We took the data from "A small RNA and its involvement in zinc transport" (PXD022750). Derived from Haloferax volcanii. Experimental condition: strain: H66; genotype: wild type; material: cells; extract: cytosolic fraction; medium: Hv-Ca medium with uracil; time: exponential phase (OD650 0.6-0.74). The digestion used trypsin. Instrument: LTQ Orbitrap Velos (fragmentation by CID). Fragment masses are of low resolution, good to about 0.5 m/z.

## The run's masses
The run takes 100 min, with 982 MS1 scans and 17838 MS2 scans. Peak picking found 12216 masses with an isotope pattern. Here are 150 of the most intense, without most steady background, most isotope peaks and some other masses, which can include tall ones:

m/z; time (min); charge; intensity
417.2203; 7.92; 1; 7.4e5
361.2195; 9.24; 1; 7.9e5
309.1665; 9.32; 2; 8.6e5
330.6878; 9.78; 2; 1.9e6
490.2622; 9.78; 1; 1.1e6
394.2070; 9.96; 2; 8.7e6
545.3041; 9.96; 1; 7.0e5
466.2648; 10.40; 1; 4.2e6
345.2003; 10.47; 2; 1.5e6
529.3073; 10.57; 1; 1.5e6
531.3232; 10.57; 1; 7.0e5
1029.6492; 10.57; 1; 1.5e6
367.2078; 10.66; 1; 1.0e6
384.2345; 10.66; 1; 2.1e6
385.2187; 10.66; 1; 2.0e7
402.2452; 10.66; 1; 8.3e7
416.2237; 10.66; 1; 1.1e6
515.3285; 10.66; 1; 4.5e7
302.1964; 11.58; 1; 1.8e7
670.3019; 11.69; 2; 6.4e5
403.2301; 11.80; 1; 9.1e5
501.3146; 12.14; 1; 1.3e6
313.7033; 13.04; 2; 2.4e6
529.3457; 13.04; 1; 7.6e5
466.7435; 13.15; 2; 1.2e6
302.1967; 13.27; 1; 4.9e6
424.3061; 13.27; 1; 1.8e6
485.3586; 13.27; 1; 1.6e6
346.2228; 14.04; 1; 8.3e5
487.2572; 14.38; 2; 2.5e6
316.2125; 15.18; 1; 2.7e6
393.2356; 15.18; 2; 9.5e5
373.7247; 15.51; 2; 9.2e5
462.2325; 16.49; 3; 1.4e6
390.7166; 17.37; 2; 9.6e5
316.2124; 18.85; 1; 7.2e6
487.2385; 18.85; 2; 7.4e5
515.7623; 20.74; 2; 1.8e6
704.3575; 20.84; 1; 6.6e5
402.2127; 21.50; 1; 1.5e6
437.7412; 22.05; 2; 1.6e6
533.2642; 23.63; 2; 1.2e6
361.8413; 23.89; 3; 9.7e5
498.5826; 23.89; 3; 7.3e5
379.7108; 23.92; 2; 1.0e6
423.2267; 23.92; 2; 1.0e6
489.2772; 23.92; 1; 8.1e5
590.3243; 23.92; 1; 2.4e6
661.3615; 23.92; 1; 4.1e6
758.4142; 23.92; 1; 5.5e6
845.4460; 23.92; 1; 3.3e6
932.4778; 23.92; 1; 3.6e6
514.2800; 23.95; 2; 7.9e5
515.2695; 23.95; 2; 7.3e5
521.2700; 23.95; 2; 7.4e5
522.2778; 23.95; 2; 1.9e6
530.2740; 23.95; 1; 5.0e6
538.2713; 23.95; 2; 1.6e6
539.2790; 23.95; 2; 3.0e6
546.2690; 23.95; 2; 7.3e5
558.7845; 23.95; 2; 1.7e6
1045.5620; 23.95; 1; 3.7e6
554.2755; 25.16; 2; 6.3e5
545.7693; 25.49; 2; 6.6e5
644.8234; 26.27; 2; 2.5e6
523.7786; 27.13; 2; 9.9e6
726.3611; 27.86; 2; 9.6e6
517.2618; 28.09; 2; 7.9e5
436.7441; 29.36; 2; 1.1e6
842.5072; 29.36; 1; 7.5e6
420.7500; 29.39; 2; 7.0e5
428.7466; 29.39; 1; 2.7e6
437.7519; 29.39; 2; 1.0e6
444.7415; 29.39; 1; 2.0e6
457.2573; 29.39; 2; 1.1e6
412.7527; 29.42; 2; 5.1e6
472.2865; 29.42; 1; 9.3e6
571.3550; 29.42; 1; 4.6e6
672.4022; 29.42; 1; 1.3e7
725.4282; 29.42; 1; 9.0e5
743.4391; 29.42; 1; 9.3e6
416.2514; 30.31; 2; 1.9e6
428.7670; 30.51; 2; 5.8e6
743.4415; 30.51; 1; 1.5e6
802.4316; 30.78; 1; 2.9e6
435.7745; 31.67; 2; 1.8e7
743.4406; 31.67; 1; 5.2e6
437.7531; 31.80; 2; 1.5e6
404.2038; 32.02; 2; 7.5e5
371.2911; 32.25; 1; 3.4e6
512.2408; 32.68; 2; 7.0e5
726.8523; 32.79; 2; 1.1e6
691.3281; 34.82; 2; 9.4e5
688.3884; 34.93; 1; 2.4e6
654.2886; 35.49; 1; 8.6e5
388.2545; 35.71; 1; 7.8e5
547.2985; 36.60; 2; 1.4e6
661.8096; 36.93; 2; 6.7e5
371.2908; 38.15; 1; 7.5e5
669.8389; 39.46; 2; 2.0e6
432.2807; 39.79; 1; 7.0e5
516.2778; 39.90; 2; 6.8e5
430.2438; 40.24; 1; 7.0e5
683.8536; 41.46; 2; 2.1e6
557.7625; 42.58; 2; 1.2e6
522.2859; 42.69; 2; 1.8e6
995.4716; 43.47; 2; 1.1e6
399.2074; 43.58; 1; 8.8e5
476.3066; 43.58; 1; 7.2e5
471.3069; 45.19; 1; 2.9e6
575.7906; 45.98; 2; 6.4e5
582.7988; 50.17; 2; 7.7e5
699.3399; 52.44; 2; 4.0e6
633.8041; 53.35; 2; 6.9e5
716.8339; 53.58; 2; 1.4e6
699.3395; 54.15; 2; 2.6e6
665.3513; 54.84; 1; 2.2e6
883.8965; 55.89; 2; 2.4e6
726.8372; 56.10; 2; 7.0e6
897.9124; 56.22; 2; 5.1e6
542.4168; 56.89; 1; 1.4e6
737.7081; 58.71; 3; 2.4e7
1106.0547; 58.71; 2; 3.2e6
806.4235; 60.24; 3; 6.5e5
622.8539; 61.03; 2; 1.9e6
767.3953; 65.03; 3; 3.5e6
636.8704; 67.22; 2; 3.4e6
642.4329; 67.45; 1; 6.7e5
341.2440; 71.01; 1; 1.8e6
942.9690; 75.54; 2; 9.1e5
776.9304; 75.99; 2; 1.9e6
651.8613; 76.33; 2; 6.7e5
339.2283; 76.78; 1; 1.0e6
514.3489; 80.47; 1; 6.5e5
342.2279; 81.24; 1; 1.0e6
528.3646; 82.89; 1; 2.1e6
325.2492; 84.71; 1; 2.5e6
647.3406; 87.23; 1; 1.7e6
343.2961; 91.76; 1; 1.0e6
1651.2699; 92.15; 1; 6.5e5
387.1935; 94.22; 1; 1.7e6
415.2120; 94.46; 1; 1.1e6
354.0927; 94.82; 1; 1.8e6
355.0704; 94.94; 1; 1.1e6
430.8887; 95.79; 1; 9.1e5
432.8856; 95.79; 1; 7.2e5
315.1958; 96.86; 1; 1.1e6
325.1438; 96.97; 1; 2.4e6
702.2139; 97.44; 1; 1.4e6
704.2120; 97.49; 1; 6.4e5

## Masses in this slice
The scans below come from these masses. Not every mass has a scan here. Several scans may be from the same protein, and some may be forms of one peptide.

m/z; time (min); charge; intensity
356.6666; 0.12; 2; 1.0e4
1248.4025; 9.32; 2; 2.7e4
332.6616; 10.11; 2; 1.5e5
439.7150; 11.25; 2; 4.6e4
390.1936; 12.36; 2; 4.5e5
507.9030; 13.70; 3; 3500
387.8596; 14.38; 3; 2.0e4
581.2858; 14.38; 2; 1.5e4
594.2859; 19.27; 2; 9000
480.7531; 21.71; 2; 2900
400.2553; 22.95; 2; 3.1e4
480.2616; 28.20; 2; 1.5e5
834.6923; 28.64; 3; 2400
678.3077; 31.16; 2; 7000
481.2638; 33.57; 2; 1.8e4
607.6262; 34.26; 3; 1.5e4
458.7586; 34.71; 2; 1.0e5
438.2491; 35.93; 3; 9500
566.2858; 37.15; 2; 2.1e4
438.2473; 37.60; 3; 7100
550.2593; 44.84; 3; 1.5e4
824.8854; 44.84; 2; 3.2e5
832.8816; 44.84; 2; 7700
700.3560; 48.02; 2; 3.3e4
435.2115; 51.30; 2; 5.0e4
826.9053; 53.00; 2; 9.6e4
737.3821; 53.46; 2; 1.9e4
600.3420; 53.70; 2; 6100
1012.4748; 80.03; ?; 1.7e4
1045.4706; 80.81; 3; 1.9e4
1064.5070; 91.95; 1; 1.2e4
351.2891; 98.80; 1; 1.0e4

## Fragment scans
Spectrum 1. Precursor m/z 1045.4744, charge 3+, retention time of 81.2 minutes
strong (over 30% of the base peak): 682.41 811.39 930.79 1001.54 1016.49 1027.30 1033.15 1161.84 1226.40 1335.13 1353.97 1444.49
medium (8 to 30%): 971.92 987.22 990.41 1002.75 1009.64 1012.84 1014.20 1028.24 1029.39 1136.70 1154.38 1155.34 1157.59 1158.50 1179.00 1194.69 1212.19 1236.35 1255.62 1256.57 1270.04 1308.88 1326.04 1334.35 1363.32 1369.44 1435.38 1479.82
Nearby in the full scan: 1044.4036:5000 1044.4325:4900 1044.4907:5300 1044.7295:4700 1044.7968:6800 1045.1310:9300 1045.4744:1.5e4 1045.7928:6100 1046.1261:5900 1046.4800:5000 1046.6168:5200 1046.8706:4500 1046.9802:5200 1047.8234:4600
Plausible peptides: unassigned

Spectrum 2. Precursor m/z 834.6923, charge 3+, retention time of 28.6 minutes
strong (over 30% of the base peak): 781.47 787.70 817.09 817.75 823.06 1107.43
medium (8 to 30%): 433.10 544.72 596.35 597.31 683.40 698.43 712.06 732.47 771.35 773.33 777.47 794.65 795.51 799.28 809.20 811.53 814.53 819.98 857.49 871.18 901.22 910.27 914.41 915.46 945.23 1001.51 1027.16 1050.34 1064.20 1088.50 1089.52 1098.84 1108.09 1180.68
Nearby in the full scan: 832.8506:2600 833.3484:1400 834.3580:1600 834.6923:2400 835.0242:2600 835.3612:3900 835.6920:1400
Plausible peptides:
1) AAFGGSGGR(cit)GSSSGGGYSSGSSSYGSGGR (less likely, 35%)
Marked peaks: 433.10 = y_5, 544.72 = y_12++, 596.35 = y_6, 683.40 = y_7 or y_15++, 712.06 = y_16++, 787.70 = y_27+++, 814.53 = b_20-H2O++, 823.06 = b_20++, 857.49 = y_9, 871.18 = y_20++, 910.27 = b_22++, 914.41 = y_10, 1001.51 = y_11, 1064.20 = b_25++, 1088.50 = y_12, 1107.43 = b_26++ or y_26++, 1180.68 = y_27++

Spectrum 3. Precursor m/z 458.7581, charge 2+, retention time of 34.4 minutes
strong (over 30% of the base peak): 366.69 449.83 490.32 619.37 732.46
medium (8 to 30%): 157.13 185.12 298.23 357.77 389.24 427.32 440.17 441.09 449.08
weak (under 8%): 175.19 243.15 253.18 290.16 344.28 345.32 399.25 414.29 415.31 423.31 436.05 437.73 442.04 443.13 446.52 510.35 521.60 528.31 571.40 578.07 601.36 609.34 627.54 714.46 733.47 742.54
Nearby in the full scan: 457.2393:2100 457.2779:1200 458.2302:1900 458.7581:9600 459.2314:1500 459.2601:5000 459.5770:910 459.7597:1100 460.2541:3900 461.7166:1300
Plausible peptides:
1) ALLETVDR (almost certain, 99%)
Marked peaks: 157.13 = a_2 or y_1-H2O, 175.19 = y_1, 185.12 = b_2, 290.16 = y_2, 298.23 = b_3, 357.77 = y_6-H2O++, 366.69 = y_6++, 389.24 = y_3, 399.25 = a_4, 423.31 = y_7++, 427.32 = b_4, 449.83 = precursor-H2O++, 490.32 = y_4, 510.35 = b_5-H2O, 528.31 = b_5, 601.36 = y_5-H2O, 609.34 = b_6-H2O, 619.37 = y_5, 627.54 = b_6, 732.46 = y_6, 733.47 = y_6 13C, 742.54 = b_7

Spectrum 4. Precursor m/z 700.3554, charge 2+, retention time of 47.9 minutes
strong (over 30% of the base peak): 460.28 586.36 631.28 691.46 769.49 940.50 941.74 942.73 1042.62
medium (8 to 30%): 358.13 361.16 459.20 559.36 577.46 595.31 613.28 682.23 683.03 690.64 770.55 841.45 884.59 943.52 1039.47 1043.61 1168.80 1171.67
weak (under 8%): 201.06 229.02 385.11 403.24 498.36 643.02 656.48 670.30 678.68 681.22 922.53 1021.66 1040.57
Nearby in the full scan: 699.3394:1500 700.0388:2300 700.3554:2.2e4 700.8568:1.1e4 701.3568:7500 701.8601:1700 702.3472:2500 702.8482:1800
Plausible peptides:
1) DIETGDPIVVEGR (almost certain, 99%)
Marked peaks: 201.06 = a_2, 229.02 = b_2, 358.13 = b_3, 361.16 = y_3, 459.20 = b_4, 460.28 = y_4, 498.36 = b_5-H2O, 559.36 = y_5, 577.46 = y_11-H2O++, 586.36 = y_11++, 613.28 = b_6-H2O, 631.28 = b_6, 643.02 = y_12++, 691.46 = precursor-H2O++, 769.49 = y_7, 770.55 = y_7 13C, 841.45 = b_8, 884.59 = y_8, 922.53 = b_9-H2O, 940.50 = b_9, 941.74 = y_9, 1021.66 = b_10-H2O, 1039.47 = b_10, 1040.57 = b_10 13C, 1042.62 = y_10, 1043.61 = y_10 13C, 1168.80 = b_11, 1171.67 = y_11

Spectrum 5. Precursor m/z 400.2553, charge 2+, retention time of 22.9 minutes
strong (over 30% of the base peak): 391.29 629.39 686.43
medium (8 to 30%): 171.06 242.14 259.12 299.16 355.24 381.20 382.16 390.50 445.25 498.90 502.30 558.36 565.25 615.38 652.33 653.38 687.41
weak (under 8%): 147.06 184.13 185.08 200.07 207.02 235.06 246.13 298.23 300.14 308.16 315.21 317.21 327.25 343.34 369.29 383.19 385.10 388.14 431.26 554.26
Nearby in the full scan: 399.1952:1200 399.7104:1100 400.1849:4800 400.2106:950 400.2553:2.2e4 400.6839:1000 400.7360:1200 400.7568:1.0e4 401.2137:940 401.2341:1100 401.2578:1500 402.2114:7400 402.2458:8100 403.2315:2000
Plausible peptides:
1) IGAIQAVK (almost certain, 99%)
Marked peaks: 147.06 = y_1, 171.06 = b_2, 242.14 = b_3, 246.13 = y_2, 299.16 = y_3-H2O, 315.21 = y_6++, 317.21 = y_3, 327.25 = a_4, 355.24 = b_4, 391.29 = precursor-H2O++, 445.25 = y_4, 554.26 = b_6, 558.36 = y_5, 629.39 = y_6, 653.38 = b_7, 686.43 = y_7, 687.41 = y_7 13C

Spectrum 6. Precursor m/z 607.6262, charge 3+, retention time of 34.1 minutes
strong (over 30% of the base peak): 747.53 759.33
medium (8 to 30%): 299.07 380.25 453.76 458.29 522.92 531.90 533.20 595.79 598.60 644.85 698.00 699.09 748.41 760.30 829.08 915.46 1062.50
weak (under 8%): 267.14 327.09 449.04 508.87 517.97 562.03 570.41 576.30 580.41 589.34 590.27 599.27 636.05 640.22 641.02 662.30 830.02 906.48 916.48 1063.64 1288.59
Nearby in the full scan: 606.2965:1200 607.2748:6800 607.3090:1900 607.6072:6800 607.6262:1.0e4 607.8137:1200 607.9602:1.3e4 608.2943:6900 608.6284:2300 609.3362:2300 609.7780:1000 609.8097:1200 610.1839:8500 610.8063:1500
Plausible peptides:
1) RAATVAETDFPEPM(ox)NR (highly likely, 90%)
Marked peaks: 267.14 = y_4++, 299.07 = b_3, 380.25 = y_6++, 453.76 = y_7++, 458.29 = b_9++, 522.92 = b_10-H2O++, 531.90 = b_10++, 533.20 = y_4, 562.03 = y_9++, 570.41 = b_6, 580.41 = b_11++, 644.85 = b_12++, 662.30 = y_5, 759.33 = y_6, 760.30 = y_6 13C, 906.48 = y_7, 915.46 = b_9, 916.48 = b_9 13C, 1062.50 = b_10, 1063.64 = b_10 13C, 1288.59 = b_12

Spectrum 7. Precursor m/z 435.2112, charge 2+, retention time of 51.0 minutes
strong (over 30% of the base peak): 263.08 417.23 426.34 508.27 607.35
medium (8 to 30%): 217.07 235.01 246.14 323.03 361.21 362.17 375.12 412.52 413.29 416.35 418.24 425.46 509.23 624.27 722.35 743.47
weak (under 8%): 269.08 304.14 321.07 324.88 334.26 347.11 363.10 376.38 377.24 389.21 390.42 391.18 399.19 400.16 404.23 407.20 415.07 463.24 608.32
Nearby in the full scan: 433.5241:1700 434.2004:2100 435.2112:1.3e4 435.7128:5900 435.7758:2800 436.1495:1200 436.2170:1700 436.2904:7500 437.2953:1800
Plausible peptides:
1) FDVFDAR (almost certain, 99%)
Marked peaks: 235.01 = a_2, 246.14 = y_2, 263.08 = b_2, 304.14 = y_5++, 334.26 = a_3, 361.21 = y_3, 362.17 = b_3, 363.10 = b_3 13C, 426.34 = precursor-H2O++, 508.27 = y_4, 607.35 = y_5, 608.32 = y_5 13C, 624.27 = b_5, 722.35 = y_6

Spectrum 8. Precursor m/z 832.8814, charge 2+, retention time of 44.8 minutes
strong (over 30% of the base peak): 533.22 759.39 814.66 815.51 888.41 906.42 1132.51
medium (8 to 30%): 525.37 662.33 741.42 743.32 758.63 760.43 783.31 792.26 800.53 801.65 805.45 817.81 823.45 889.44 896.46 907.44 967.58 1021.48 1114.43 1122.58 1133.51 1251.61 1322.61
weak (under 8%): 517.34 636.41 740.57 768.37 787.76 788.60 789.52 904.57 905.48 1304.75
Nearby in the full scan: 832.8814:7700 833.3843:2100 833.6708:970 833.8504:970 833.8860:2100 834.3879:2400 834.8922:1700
Compared with scan 6, this peptide measures about 156.11 Da lighter. Shared peaks include scan 6's y_4, y_5 and y_7. Shifted by that mass: scan 6's b_12 to 1132.51 (b_11 here).
Plausible peptides:
1) AATVAETDFPEPM(ox)NR (almost certain, 99%)
Marked peaks: 525.37 = b_6-H2O, 533.22 = y_4, 662.33 = y_5, 741.42 = b_8-H2O or y_6-H2O, 759.39 = y_6 or b_8, 788.60 = y_14-H2O++, 888.41 = b_9-H2O, 906.42 = y_7, 907.44 = y_7 13C, 1021.48 = y_8, 1122.58 = y_9, 1132.51 = b_11, 1133.51 = b_11 13C, 1251.61 = y_10, 1322.61 = y_11

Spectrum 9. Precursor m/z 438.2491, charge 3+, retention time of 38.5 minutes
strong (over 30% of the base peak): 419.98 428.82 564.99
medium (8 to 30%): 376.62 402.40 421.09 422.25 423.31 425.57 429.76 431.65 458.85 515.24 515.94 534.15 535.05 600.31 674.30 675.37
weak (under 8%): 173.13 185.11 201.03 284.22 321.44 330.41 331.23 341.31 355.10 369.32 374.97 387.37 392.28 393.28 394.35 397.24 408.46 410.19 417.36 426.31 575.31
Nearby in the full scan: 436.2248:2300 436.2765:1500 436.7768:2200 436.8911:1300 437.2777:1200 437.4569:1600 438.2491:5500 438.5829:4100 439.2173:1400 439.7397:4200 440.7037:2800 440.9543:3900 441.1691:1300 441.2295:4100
Plausible peptides:
1) LAVIAGGGDIDRR (almost certain, 99%)
Marked peaks: 185.11 = b_2, 284.22 = b_3, 331.23 = y_2, 397.24 = b_4, 423.31 = y_8++, 458.85 = y_9++, 515.24 = y_10++, 564.99 = y_11++, 600.31 = y_12++, 674.30 = y_5

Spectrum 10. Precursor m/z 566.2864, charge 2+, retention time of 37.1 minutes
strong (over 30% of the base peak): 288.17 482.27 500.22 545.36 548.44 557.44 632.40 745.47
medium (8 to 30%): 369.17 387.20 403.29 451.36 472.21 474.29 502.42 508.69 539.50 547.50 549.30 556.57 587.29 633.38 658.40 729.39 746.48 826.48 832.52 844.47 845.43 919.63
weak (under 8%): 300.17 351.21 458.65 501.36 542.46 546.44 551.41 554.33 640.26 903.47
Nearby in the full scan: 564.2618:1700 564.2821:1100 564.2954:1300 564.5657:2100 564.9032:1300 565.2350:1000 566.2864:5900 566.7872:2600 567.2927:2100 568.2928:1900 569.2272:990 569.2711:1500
Plausible peptides:
1) DPSSLSAADIR (almost certain, 99%)
Marked peaks: 288.17 = y_2, 300.17 = b_3, 369.17 = b_4-H2O, 387.20 = b_4, 403.29 = y_3, 474.29 = y_4, 482.27 = b_5-H2O, 500.22 = b_5, 501.36 = b_5 13C, 545.36 = y_5, 546.44 = y_5 13C, 557.44 = precursor-H2O++, 587.29 = b_6, 632.40 = y_6, 633.38 = y_6 13C, 640.26 = b_7-H2O, 658.40 = b_7, 729.39 = b_8, 745.47 = y_7, 746.48 = y_7 13C, 826.48 = b_9-H2O, 832.52 = y_8, 844.47 = b_9, 845.43 = b_9 13C, 919.63 = y_9

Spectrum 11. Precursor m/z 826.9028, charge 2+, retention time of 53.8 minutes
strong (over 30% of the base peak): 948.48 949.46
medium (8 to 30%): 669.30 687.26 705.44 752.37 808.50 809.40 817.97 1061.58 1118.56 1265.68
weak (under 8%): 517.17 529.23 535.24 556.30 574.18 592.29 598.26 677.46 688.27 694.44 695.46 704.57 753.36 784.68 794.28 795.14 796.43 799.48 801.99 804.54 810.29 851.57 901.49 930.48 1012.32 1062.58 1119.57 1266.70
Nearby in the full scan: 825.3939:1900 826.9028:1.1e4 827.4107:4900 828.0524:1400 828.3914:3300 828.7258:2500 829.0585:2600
Plausible peptides:
1) SASAAFGLPVGGDAGGYR (almost certain, 99%)
Marked peaks: 535.24 = b_6, 592.29 = b_7, 669.30 = y_14++, 687.26 = b_8-H2O, 688.27 = b_8-H2O 13C, 704.57 = y_15++, 705.44 = b_8, 752.37 = y_8, 753.36 = y_8 13C, 817.97 = precursor-H2O++, 851.57 = y_9, 901.49 = b_10, 930.48 = y_10-H2O, 948.48 = y_10, 949.46 = y_10 13C, 1061.58 = y_11, 1062.58 = y_11 13C, 1118.56 = y_12, 1119.57 = y_12 13C, 1265.68 = y_13, 1266.70 = y_13 13C

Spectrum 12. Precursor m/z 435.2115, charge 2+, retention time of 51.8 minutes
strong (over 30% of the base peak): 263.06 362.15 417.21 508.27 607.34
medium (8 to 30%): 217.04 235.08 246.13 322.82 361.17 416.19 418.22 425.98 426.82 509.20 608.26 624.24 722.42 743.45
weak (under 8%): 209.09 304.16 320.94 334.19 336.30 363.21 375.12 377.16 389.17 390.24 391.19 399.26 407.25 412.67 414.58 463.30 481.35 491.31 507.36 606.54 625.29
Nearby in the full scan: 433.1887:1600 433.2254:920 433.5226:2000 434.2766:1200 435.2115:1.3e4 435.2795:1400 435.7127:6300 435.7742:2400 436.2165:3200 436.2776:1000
The same precursor as scan 7. Shared peaks include that scan's b_3, b_5, y_2, y_3, y_4, y_5, y_5++ and y_6.
Plausible peptides:
1) FDVFDAR (almost certain, 99%)
Marked peaks: 235.08 = a_2, 246.13 = y_2, 263.06 = b_2, 304.16 = y_5++, 334.19 = a_3, 361.17 = y_3, 362.15 = b_3, 363.21 = b_3 13C, 508.27 = y_4, 607.34 = y_5, 608.26 = y_5 13C, 624.24 = b_5, 625.29 = b_5 13C, 722.42 = y_6

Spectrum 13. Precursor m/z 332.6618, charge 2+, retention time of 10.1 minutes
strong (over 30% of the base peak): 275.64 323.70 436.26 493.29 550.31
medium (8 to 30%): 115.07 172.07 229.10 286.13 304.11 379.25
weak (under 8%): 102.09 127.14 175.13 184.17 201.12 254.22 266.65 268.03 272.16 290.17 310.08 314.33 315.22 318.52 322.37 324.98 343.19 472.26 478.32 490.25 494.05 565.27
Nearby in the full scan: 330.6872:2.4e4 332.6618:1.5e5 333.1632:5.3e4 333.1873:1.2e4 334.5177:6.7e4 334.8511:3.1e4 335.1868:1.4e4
Plausible peptides:
1) GGGGGGFR (almost certain, 99%)
Marked peaks: 115.07 = b_2, 172.07 = b_3, 175.13 = y_1, 201.12 = a_4, 229.10 = b_4, 275.64 = y_6++, 286.13 = b_5, 304.11 = y_2-H2O or y_7++, 322.37 = y_2, 323.70 = precursor-H2O++, 343.19 = b_6, 379.25 = y_3, 436.26 = y_4, 472.26 = b_7-H2O, 490.25 = b_7, 493.29 = y_5, 550.31 = y_6

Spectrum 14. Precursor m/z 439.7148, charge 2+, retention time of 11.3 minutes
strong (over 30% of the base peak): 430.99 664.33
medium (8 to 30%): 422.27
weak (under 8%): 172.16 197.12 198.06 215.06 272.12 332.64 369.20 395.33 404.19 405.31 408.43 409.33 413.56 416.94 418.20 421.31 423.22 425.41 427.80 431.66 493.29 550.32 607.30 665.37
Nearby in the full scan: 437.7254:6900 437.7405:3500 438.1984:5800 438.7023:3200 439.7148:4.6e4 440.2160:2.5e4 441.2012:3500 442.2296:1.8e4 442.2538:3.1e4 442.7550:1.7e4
Plausible peptides:
1) GR(cit)GGGGGGFR (about even, 40%)
Marked peaks: 198.06 = b_2-NH3, 215.06 = b_2, 332.64 = y_8++, 418.20 = y_4-H2O, 430.99 = precursor-H2O++, 550.32 = y_6, 607.30 = y_7, 664.33 = y_8, 665.37 = y_8 13C

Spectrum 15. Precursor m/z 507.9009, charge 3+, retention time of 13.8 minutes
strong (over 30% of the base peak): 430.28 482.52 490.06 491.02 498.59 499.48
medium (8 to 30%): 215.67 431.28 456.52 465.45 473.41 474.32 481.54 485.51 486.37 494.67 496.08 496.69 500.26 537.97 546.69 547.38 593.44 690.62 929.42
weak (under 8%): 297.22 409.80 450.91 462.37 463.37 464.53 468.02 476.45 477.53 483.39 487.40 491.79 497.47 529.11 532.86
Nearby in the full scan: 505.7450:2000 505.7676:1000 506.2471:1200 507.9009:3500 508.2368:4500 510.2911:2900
Plausible peptides:
1) AAEKNDDGQYPGTR (about even, 60%)
Marked peaks: 215.67 = y_4++, 297.22 = y_5++, 430.28 = y_4, 431.28 = y_4 13C, 456.52 = b_9-H2O++, 465.45 = b_9++, 537.97 = b_10-H2O++, 546.69 = b_10++, 593.44 = y_5, 690.62 = y_12++, 929.42 = b_9

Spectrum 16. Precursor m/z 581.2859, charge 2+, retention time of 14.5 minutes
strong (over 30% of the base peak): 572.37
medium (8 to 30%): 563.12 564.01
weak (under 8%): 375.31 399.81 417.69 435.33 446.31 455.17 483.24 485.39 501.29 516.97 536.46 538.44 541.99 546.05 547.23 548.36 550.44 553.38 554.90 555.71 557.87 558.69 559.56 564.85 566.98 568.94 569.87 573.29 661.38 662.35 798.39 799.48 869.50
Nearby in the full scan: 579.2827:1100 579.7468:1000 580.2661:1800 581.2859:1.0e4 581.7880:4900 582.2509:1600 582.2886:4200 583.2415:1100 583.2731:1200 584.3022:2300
Plausible peptides:
1) EYAHNTAVTR (almost certain, 99%)
Marked peaks: 399.81 = y_7++, 516.97 = y_9++, 547.23 = y_5, 548.36 = y_5 13C, 572.37 = precursor-H2O++, 661.38 = y_6, 662.35 = y_6 13C, 798.39 = y_7, 799.48 = y_7 13C, 869.50 = y_8

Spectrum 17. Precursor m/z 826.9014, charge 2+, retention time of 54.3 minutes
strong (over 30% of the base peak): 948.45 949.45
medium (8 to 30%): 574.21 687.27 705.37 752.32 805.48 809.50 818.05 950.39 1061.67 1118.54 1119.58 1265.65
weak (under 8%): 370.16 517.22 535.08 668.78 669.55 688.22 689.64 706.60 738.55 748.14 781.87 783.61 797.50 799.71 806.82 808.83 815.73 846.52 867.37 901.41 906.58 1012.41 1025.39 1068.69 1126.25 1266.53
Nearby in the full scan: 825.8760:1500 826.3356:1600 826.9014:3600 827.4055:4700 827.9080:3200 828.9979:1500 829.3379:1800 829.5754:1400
The same precursor as scan 11 and at about the same time. The peaks in common include that scan's b_8, b_10, y_8, y_10, y_11, y_12 and y_13.
Plausible peptides:
1) SASAAFGLPVGGDAGGYR (highly likely, 90%)
Marked peaks: 370.16 = b_5-H2O, 517.22 = b_6-H2O, 574.21 = b_7-H2O, 668.78 = y_14++, 687.27 = b_8-H2O, 688.22 = b_8-H2O 13C, 705.37 = b_8, 752.32 = y_8, 783.61 = y_17++, 818.05 = precursor-H2O++, 901.41 = b_10, 948.45 = y_10, 949.45 = y_10 13C, 1061.67 = y_11, 1118.54 = y_12, 1119.58 = y_12 13C, 1265.65 = y_13, 1266.53 = y_13 13C

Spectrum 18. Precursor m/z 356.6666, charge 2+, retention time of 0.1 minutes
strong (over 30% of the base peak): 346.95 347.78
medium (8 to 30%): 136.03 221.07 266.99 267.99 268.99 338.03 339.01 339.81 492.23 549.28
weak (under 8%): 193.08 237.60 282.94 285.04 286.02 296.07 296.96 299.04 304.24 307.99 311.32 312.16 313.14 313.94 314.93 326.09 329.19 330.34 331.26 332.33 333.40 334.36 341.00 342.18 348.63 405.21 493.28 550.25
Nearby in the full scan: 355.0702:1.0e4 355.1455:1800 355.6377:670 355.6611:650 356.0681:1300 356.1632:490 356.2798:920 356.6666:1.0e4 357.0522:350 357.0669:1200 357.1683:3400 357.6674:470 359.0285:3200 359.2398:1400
Plausible peptides:
1) YGSGGGSK (highly likely, 95%)
Marked peaks: 193.08 = a_2, 221.07 = b_2, 307.99 = b_3, 347.78 = precursor-H2O++, 405.21 = y_5, 492.23 = y_6, 493.28 = y_6 13C, 549.28 = y_7, 550.25 = y_7 13C

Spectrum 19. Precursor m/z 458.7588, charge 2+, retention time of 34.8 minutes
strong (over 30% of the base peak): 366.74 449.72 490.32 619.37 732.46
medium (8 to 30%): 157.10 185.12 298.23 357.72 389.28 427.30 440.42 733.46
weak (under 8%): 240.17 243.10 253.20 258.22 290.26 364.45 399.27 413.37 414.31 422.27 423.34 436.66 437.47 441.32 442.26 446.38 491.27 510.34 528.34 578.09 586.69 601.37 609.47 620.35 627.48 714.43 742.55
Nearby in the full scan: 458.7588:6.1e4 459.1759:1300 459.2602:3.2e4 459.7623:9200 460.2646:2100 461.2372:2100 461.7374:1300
Same precursor as scan 3 and at about the same time. The peaks in common include scan 3's b_7, y_2, y_3, y_4, y_5, y_6, y_6++ and y_7++.
Plausible peptides:
1) ALLETVDR (almost certain, 99%)
Marked peaks: 157.10 = a_2 or y_1-H2O, 185.12 = b_2, 290.26 = y_2, 298.23 = b_3, 357.72 = y_6-H2O++, 366.74 = y_6++, 389.28 = y_3, 399.27 = a_4, 414.31 = y_7-H2O++, 423.34 = y_7++, 427.30 = b_4, 449.72 = precursor-H2O++, 490.32 = y_4, 491.27 = y_4 13C, 510.34 = b_5-H2O, 528.34 = b_5, 601.37 = y_5-H2O, 609.47 = b_6-H2O, 619.37 = y_5, 620.35 = y_5 13C, 627.48 = b_6, 732.46 = y_6, 733.46 = y_6 13C, 742.55 = b_7

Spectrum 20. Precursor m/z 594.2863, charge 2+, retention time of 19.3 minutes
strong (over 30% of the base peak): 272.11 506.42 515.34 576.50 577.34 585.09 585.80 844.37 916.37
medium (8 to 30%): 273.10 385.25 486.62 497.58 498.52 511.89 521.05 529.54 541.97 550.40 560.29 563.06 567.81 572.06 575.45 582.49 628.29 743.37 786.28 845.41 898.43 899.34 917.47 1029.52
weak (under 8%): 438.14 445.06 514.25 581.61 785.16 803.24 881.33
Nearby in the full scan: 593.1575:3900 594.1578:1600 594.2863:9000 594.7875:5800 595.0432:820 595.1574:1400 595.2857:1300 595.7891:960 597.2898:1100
Plausible peptides:
1) SAGQTDNEIPR (almost certain, 99%)
Marked peaks: 272.11 = y_2, 385.25 = y_3, 445.06 = b_5, 486.62 = y_8++, 514.25 = y_4, 515.34 = y_9++, 560.29 = b_6, 585.09 = precursor-H2O++, 628.29 = y_5, 743.37 = y_6, 785.16 = b_8-H2O, 786.28 = b_8-NH3, 803.24 = b_8, 844.37 = y_7, 845.41 = y_7 13C, 898.43 = b_9-H2O, 899.34 = b_9-NH3, 916.37 = b_9, 917.47 = b_9 13C, 1029.52 = y_9

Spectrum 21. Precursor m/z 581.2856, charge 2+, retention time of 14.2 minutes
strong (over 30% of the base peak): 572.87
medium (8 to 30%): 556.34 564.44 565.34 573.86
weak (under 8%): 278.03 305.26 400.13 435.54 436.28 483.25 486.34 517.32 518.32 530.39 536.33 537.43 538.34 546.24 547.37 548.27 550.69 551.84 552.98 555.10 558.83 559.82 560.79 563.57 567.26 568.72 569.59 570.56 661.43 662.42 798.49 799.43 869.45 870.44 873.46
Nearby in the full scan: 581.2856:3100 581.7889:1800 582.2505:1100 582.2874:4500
Plausible peptides:
1) EYAHNTAVTR (highly likely, 90%)
Marked peaks: 547.37 = y_5, 661.43 = y_6

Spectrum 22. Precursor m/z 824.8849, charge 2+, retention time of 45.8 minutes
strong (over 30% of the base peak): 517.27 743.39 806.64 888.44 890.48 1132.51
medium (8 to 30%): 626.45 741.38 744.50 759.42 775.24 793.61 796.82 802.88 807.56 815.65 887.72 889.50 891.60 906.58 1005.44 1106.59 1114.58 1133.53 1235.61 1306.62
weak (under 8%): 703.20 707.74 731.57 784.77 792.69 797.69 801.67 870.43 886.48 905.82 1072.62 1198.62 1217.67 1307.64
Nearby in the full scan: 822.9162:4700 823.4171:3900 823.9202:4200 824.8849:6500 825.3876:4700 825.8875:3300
Relative to scan 8, the neutral mass is about 15.99 Da lighter. Recurring here: scan 8's b_11. Shifted by that mass: that scan's y_4 to 517.27, y_7 to 890.48, y_8 to 1005.44, y_9 to 1106.59, y_10 to 1235.61.
Plausible peptides:
1) AATVAETDFPEPMNR (almost certain, 99%)
Marked peaks: 517.27 = y_4, 626.45 = b_7-H2O, 741.38 = b_8-H2O, 743.39 = y_6, 744.50 = y_6 13C, 759.42 = b_8, 888.44 = b_9-H2O, 889.50 = b_9-H2O 13C, 890.48 = y_7, 891.60 = y_7 13C, 906.58 = b_9, 1005.44 = y_8, 1106.59 = y_9, 1114.58 = b_11-H2O, 1132.51 = b_11, 1133.53 = b_11 13C, 1217.67 = y_10-H2O, 1235.61 = y_10, 1306.62 = y_11, 1307.64 = y_11 13C

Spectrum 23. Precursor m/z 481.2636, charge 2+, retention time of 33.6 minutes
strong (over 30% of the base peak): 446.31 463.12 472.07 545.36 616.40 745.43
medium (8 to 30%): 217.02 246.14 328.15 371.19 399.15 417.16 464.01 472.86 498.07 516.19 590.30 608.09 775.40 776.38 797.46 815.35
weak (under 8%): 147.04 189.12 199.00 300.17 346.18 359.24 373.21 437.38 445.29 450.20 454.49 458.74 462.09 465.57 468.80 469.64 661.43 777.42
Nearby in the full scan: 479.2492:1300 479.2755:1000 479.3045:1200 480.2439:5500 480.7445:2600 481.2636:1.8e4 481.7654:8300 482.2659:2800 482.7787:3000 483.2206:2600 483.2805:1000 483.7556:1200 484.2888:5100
Plausible peptides:
1) DTEAVSLVK (almost certain, 99%)
Marked peaks: 147.04 = y_1, 189.12 = a_2, 199.00 = b_2-H2O, 217.02 = b_2, 246.14 = y_2, 328.15 = b_3-H2O, 346.18 = b_3, 359.24 = y_3, 373.21 = y_7++, 399.15 = b_4-H2O, 417.16 = b_4, 446.31 = y_4, 472.07 = precursor-H2O++, 516.19 = b_5, 545.36 = y_5, 616.40 = y_6, 745.43 = y_7, 797.46 = b_8-H2O, 815.35 = b_8

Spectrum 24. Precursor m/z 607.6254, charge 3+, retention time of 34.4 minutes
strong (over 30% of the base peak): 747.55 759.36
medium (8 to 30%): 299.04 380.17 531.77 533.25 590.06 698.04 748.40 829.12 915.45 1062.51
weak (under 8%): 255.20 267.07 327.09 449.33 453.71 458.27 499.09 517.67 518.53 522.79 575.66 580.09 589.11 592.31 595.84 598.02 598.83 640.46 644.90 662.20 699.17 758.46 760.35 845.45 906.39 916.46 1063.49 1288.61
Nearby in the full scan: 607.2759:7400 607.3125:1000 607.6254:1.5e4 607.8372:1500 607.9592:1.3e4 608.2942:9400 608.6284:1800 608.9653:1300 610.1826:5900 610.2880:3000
The same precursor as scan 6 and at about the same time. Shared peaks include scan 6's b_12++, y_4, y_4++, y_5, y_6, y_6++, y_7 and y_7++.
Plausible peptides:
1) RAATVAETDFPEPM(ox)NR (highly likely, 90%)
Marked peaks: 267.07 = y_4++, 299.04 = b_3, 380.17 = y_6++, 449.33 = b_9-H2O++, 453.71 = y_7++, 458.27 = b_9++, 522.79 = b_10-H2O++, 531.77 = b_10++, 533.25 = y_4, 644.90 = b_12++, 662.20 = y_5, 759.36 = y_6, 760.35 = y_6 13C, 906.39 = y_7, 915.45 = b_9, 916.46 = b_9 13C, 1062.51 = b_10, 1063.49 = b_10 13C, 1288.61 = b_12

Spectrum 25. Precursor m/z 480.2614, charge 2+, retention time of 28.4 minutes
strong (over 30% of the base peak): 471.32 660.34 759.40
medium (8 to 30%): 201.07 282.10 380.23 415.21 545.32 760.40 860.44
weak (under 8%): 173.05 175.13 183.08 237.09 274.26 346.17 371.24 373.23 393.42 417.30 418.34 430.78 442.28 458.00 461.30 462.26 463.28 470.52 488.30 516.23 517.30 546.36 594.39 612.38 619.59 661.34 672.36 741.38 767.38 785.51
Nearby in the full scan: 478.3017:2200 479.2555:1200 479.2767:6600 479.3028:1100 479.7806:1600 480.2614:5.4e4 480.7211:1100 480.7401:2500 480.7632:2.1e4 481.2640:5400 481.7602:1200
Plausible peptides:
1) VTVDGDVVR (almost certain, 99%)
Marked peaks: 173.05 = a_2, 175.13 = y_1, 183.08 = b_2-H2O, 201.07 = b_2, 274.26 = y_2, 282.10 = b_3-H2O, 371.24 = y_7-H2O++, 373.23 = y_3, 380.23 = y_7++, 415.21 = b_4, 430.78 = y_8++, 471.32 = precursor-H2O++, 488.30 = y_4, 545.32 = y_5, 546.36 = y_5 13C, 660.34 = y_6, 661.34 = y_6 13C, 741.38 = y_7-H2O, 759.40 = y_7, 760.40 = y_7 13C, 767.38 = b_8-H2O, 860.44 = y_8

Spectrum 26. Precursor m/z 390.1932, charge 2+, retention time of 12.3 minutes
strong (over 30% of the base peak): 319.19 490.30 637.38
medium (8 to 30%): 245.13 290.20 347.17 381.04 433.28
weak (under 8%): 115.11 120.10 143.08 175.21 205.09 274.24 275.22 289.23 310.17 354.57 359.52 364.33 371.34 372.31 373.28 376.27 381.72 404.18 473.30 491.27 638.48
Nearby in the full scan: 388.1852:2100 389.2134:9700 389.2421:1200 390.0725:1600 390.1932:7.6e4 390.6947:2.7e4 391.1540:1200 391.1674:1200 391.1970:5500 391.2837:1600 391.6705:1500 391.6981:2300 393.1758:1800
Plausible peptides:
1) AAFGGSGGR (almost certain, 99%)
Marked peaks: 115.11 = a_2, 120.10 = imm(F), 143.08 = b_2, 175.21 = y_1, 289.23 = y_3, 290.20 = b_3, 310.17 = y_7-H2O++, 319.19 = y_7++, 347.17 = b_4, 381.04 = precursor-H2O++, 404.18 = b_5, 433.28 = y_5, 490.30 = y_6, 491.27 = b_6, 637.38 = y_7, 638.48 = y_7 13C

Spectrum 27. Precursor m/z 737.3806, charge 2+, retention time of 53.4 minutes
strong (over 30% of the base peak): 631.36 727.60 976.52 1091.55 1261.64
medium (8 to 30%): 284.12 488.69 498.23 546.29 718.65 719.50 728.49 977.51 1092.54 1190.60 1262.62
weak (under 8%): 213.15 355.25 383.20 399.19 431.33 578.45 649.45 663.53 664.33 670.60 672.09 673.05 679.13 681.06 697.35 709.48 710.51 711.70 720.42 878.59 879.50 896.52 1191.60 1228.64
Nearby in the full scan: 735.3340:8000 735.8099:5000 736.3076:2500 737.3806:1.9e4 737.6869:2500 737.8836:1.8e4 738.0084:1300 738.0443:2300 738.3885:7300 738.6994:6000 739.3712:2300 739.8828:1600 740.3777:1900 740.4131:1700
Plausible peptides:
1) IVAVDPDDAFANVK (almost certain, 99%)
Marked peaks: 213.15 = b_2, 284.12 = b_3, 355.25 = a_4, 383.20 = b_4, 431.33 = y_4, 488.69 = y_9++, 498.23 = b_5, 546.29 = y_10++, 578.45 = y_5, 631.36 = y_12++ or y_6-H2O, 649.45 = y_6, 681.06 = y_13++, 710.51 = b_7, 711.70 = b_7 13C, 878.59 = b_9-H2O, 896.52 = b_9, 976.52 = y_9, 977.51 = y_9 13C, 1091.55 = y_10, 1092.54 = y_10 13C, 1190.60 = y_11, 1191.60 = y_11 13C, 1228.64 = b_12, 1261.64 = y_12, 1262.62 = y_12 13C

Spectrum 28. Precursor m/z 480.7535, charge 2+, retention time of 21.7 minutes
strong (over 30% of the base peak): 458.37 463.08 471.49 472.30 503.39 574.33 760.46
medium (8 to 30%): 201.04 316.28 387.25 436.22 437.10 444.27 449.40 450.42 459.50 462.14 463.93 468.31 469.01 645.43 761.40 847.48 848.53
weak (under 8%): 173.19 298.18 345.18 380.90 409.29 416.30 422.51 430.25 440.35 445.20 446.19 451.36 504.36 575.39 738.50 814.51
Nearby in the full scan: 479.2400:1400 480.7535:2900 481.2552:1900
Plausible peptides:
1) ISDAAGDIAK (almost certain, 99%)
Marked peaks: 173.19 = a_2, 201.04 = b_2, 298.18 = b_3-H2O, 316.28 = b_3, 380.90 = y_8++, 387.25 = b_4, 430.25 = a_5, 440.35 = b_5-H2O, 458.37 = b_5, 459.50 = b_5 13C, 471.49 = precursor-H2O++, 503.39 = y_5, 504.36 = y_5 13C, 574.33 = y_6, 575.39 = y_6 13C, 645.43 = y_7, 760.46 = y_8, 761.40 = y_8 13C, 814.51 = b_9, 847.48 = y_9, 848.53 = y_9 13C

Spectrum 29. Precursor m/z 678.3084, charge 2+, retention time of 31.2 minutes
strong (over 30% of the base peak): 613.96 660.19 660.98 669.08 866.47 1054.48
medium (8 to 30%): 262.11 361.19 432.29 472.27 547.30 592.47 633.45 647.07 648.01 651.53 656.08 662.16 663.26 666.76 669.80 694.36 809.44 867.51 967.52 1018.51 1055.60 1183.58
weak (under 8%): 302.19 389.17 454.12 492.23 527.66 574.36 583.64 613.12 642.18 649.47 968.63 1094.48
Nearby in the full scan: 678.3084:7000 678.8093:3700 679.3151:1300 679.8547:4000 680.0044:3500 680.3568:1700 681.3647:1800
Plausible peptides:
1) TAESTGDFDAVSR (almost certain, 99%)
Marked peaks: 262.11 = y_2, 302.19 = b_3, 361.19 = y_3 or a_4, 389.17 = b_4, 432.29 = y_4, 472.27 = b_5-H2O, 527.66 = y_10++, 547.30 = y_5 or b_6, 592.47 = y_11++, 669.08 = precursor-H2O++, 694.36 = y_6, 809.44 = y_7, 866.47 = y_8, 867.51 = y_8 13C, 967.52 = y_9, 968.63 = y_9 13C, 1054.48 = y_10, 1055.60 = y_10 13C, 1094.48 = b_11, 1183.58 = y_11

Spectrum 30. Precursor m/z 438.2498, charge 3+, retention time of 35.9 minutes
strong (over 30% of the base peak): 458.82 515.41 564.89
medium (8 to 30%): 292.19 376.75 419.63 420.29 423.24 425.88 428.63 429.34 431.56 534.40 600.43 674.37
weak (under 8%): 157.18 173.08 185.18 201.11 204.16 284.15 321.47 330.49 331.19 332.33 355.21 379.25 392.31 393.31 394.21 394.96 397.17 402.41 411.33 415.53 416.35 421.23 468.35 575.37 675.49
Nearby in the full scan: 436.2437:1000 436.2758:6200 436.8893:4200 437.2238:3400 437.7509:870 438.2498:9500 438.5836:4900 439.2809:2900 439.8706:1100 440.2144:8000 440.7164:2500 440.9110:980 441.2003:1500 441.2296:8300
The same precursor as scan 9, but 3 min earlier. Shared peaks include scan 9's b_4, y_2, y_5, y_8++, y_9++, y_10++, y_11++ and y_12++.
Plausible peptides:
1) LAVIAGGGDIDRR (almost certain, 99%)
Marked peaks: 185.18 = b_2, 284.15 = b_3, 331.19 = y_2, 379.25 = b_4-H2O, 397.17 = b_4, 423.24 = y_8++, 429.34 = y_3-NH3, 458.82 = y_9++, 468.35 = b_5, 515.41 = y_10++, 564.89 = y_11++, 600.43 = y_12++, 674.37 = y_5, 675.49 = y_5 13C

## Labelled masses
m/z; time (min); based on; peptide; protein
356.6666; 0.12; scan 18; YGSGGGSK; KRT2 of Homo sapiens (or a close relative), a contaminant
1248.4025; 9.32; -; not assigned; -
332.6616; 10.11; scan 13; GGGGGGFR; KRT2 of Homo sapiens (or a close relative), a contaminant
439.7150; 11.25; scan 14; GR(cit)GGGGGGFR (only a guess); KRT2 of Homo sapiens (or a close relative), a contaminant, if the peptide is right
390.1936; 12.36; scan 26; AAFGGSGGR; KRT2 of Homo sapiens (or a close relative), a contaminant
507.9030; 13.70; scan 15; AAEKNDDGQYPGTR (uncertain); moaC, if the peptide is right
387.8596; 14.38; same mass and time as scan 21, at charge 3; EYAHNTAVTR; Cobalamin biosynthesis protein (A0A8T5BVJ6)
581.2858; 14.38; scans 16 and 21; EYAHNTAVTR; Cobalamin biosynthesis protein (A0A8T5BVJ6)
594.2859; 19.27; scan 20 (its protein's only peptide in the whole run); SAGQTDNEIPR; HAD family hydrolase (A0A6C0USX1) (rests on one peptide)
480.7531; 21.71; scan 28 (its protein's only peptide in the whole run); ISDAAGDIAK; Potassium channel protein (A0A558GA25) (rests on one peptide)
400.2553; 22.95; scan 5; IGAIQAVK; moaC
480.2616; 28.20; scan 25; VTVDGDVVR; Cobalamin biosynthesis protein (A0A8T5BVJ6)
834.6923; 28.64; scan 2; AAFGGSGGR(cit)GSSSGGGYSSGSSSYGSGGR (only a guess); KRT2 of Homo sapiens (or a close relative), a contaminant, if the peptide is right
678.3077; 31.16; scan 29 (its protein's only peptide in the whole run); TAESTGDFDAVSR; ribB (rests on one peptide)
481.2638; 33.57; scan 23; DTEAVSLVK; TrmB family transcriptional regulator (A0A8T5C107)
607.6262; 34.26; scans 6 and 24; RAATVAETDFPEPM(ox)NR; 2Fe-2S iron-sulfur cluster binding domain-containing protein (A0A6C0UUF3)
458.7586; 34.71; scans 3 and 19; ALLETVDR; Cobalamin biosynthesis protein (A0A8T5BVJ6)
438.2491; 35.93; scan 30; LAVIAGGGDIDRR; Cobalamin biosynthesis protein (A0A8T5BVJ6)
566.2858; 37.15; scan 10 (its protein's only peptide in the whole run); DPSSLSAADIR; cobD (rests on one peptide)
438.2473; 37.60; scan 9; LAVIAGGGDIDRR; Cobalamin biosynthesis protein (A0A8T5BVJ6)
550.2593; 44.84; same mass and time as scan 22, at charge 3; AATVAETDFPEPMNR; 2Fe-2S iron-sulfur cluster binding domain-containing protein (A0A6C0UUF3)
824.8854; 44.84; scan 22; AATVAETDFPEPMNR; 2Fe-2S iron-sulfur cluster binding domain-containing protein (A0A6C0UUF3)
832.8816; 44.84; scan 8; AATVAETDFPEPM(ox)NR; 2Fe-2S iron-sulfur cluster binding domain-containing protein (A0A6C0UUF3)
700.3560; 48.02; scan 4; DIETGDPIVVEGR; TrmB family transcriptional regulator (A0A8T5C107)
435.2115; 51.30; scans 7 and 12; FDVFDAR; Cobalamin biosynthesis protein (A0A8T5BVJ6)
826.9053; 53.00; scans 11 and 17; SASAAFGLPVGGDAGGYR; Cobalamin biosynthesis protein (A0A8T5BVJ6)
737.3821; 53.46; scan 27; IVAVDPDDAFANVK; TrmB family transcriptional regulator (A0A8T5C107)
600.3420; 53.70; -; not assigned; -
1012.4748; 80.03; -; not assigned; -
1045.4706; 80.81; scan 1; not assigned; -
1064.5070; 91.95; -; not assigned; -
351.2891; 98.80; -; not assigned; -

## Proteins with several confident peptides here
- Scans 3, 7, 9, 11, 12, 16, 17, 19, 21, 25 and 30: 6 peptides of Cobalamin biosynthesis protein (JK351_03010, A0A8T5BVJ6). These scans cover residues 52-64, 69-78, 85-118 and 152-159 of its 225 residues.
- Scans 4, 23 and 27: 3 peptides of TrmB family transcriptional regulator (JK351_04595, A0A8T5C107). These scans cover residues 74-87, 107-115 and 286-298 of its 353 residues.
- Scans 6, 8, 22 and 24: 2 peptides of 2Fe-2S iron-sulfur cluster binding domain-containing protein (FQA18_11790, A0A6C0UUF3). These scans cover residues 44-59 of its 193 residues.
- Scans 13, 18 and 26: 3 peptides of Keratin, type II cytoskeletal 2 epidermal (KRT2, P35908, Homo sapiens), a common contaminant. These scans cover residues 13-20, 516-524 and 573-580 of its 639 residues. Scans 2 and 14 may belong here too.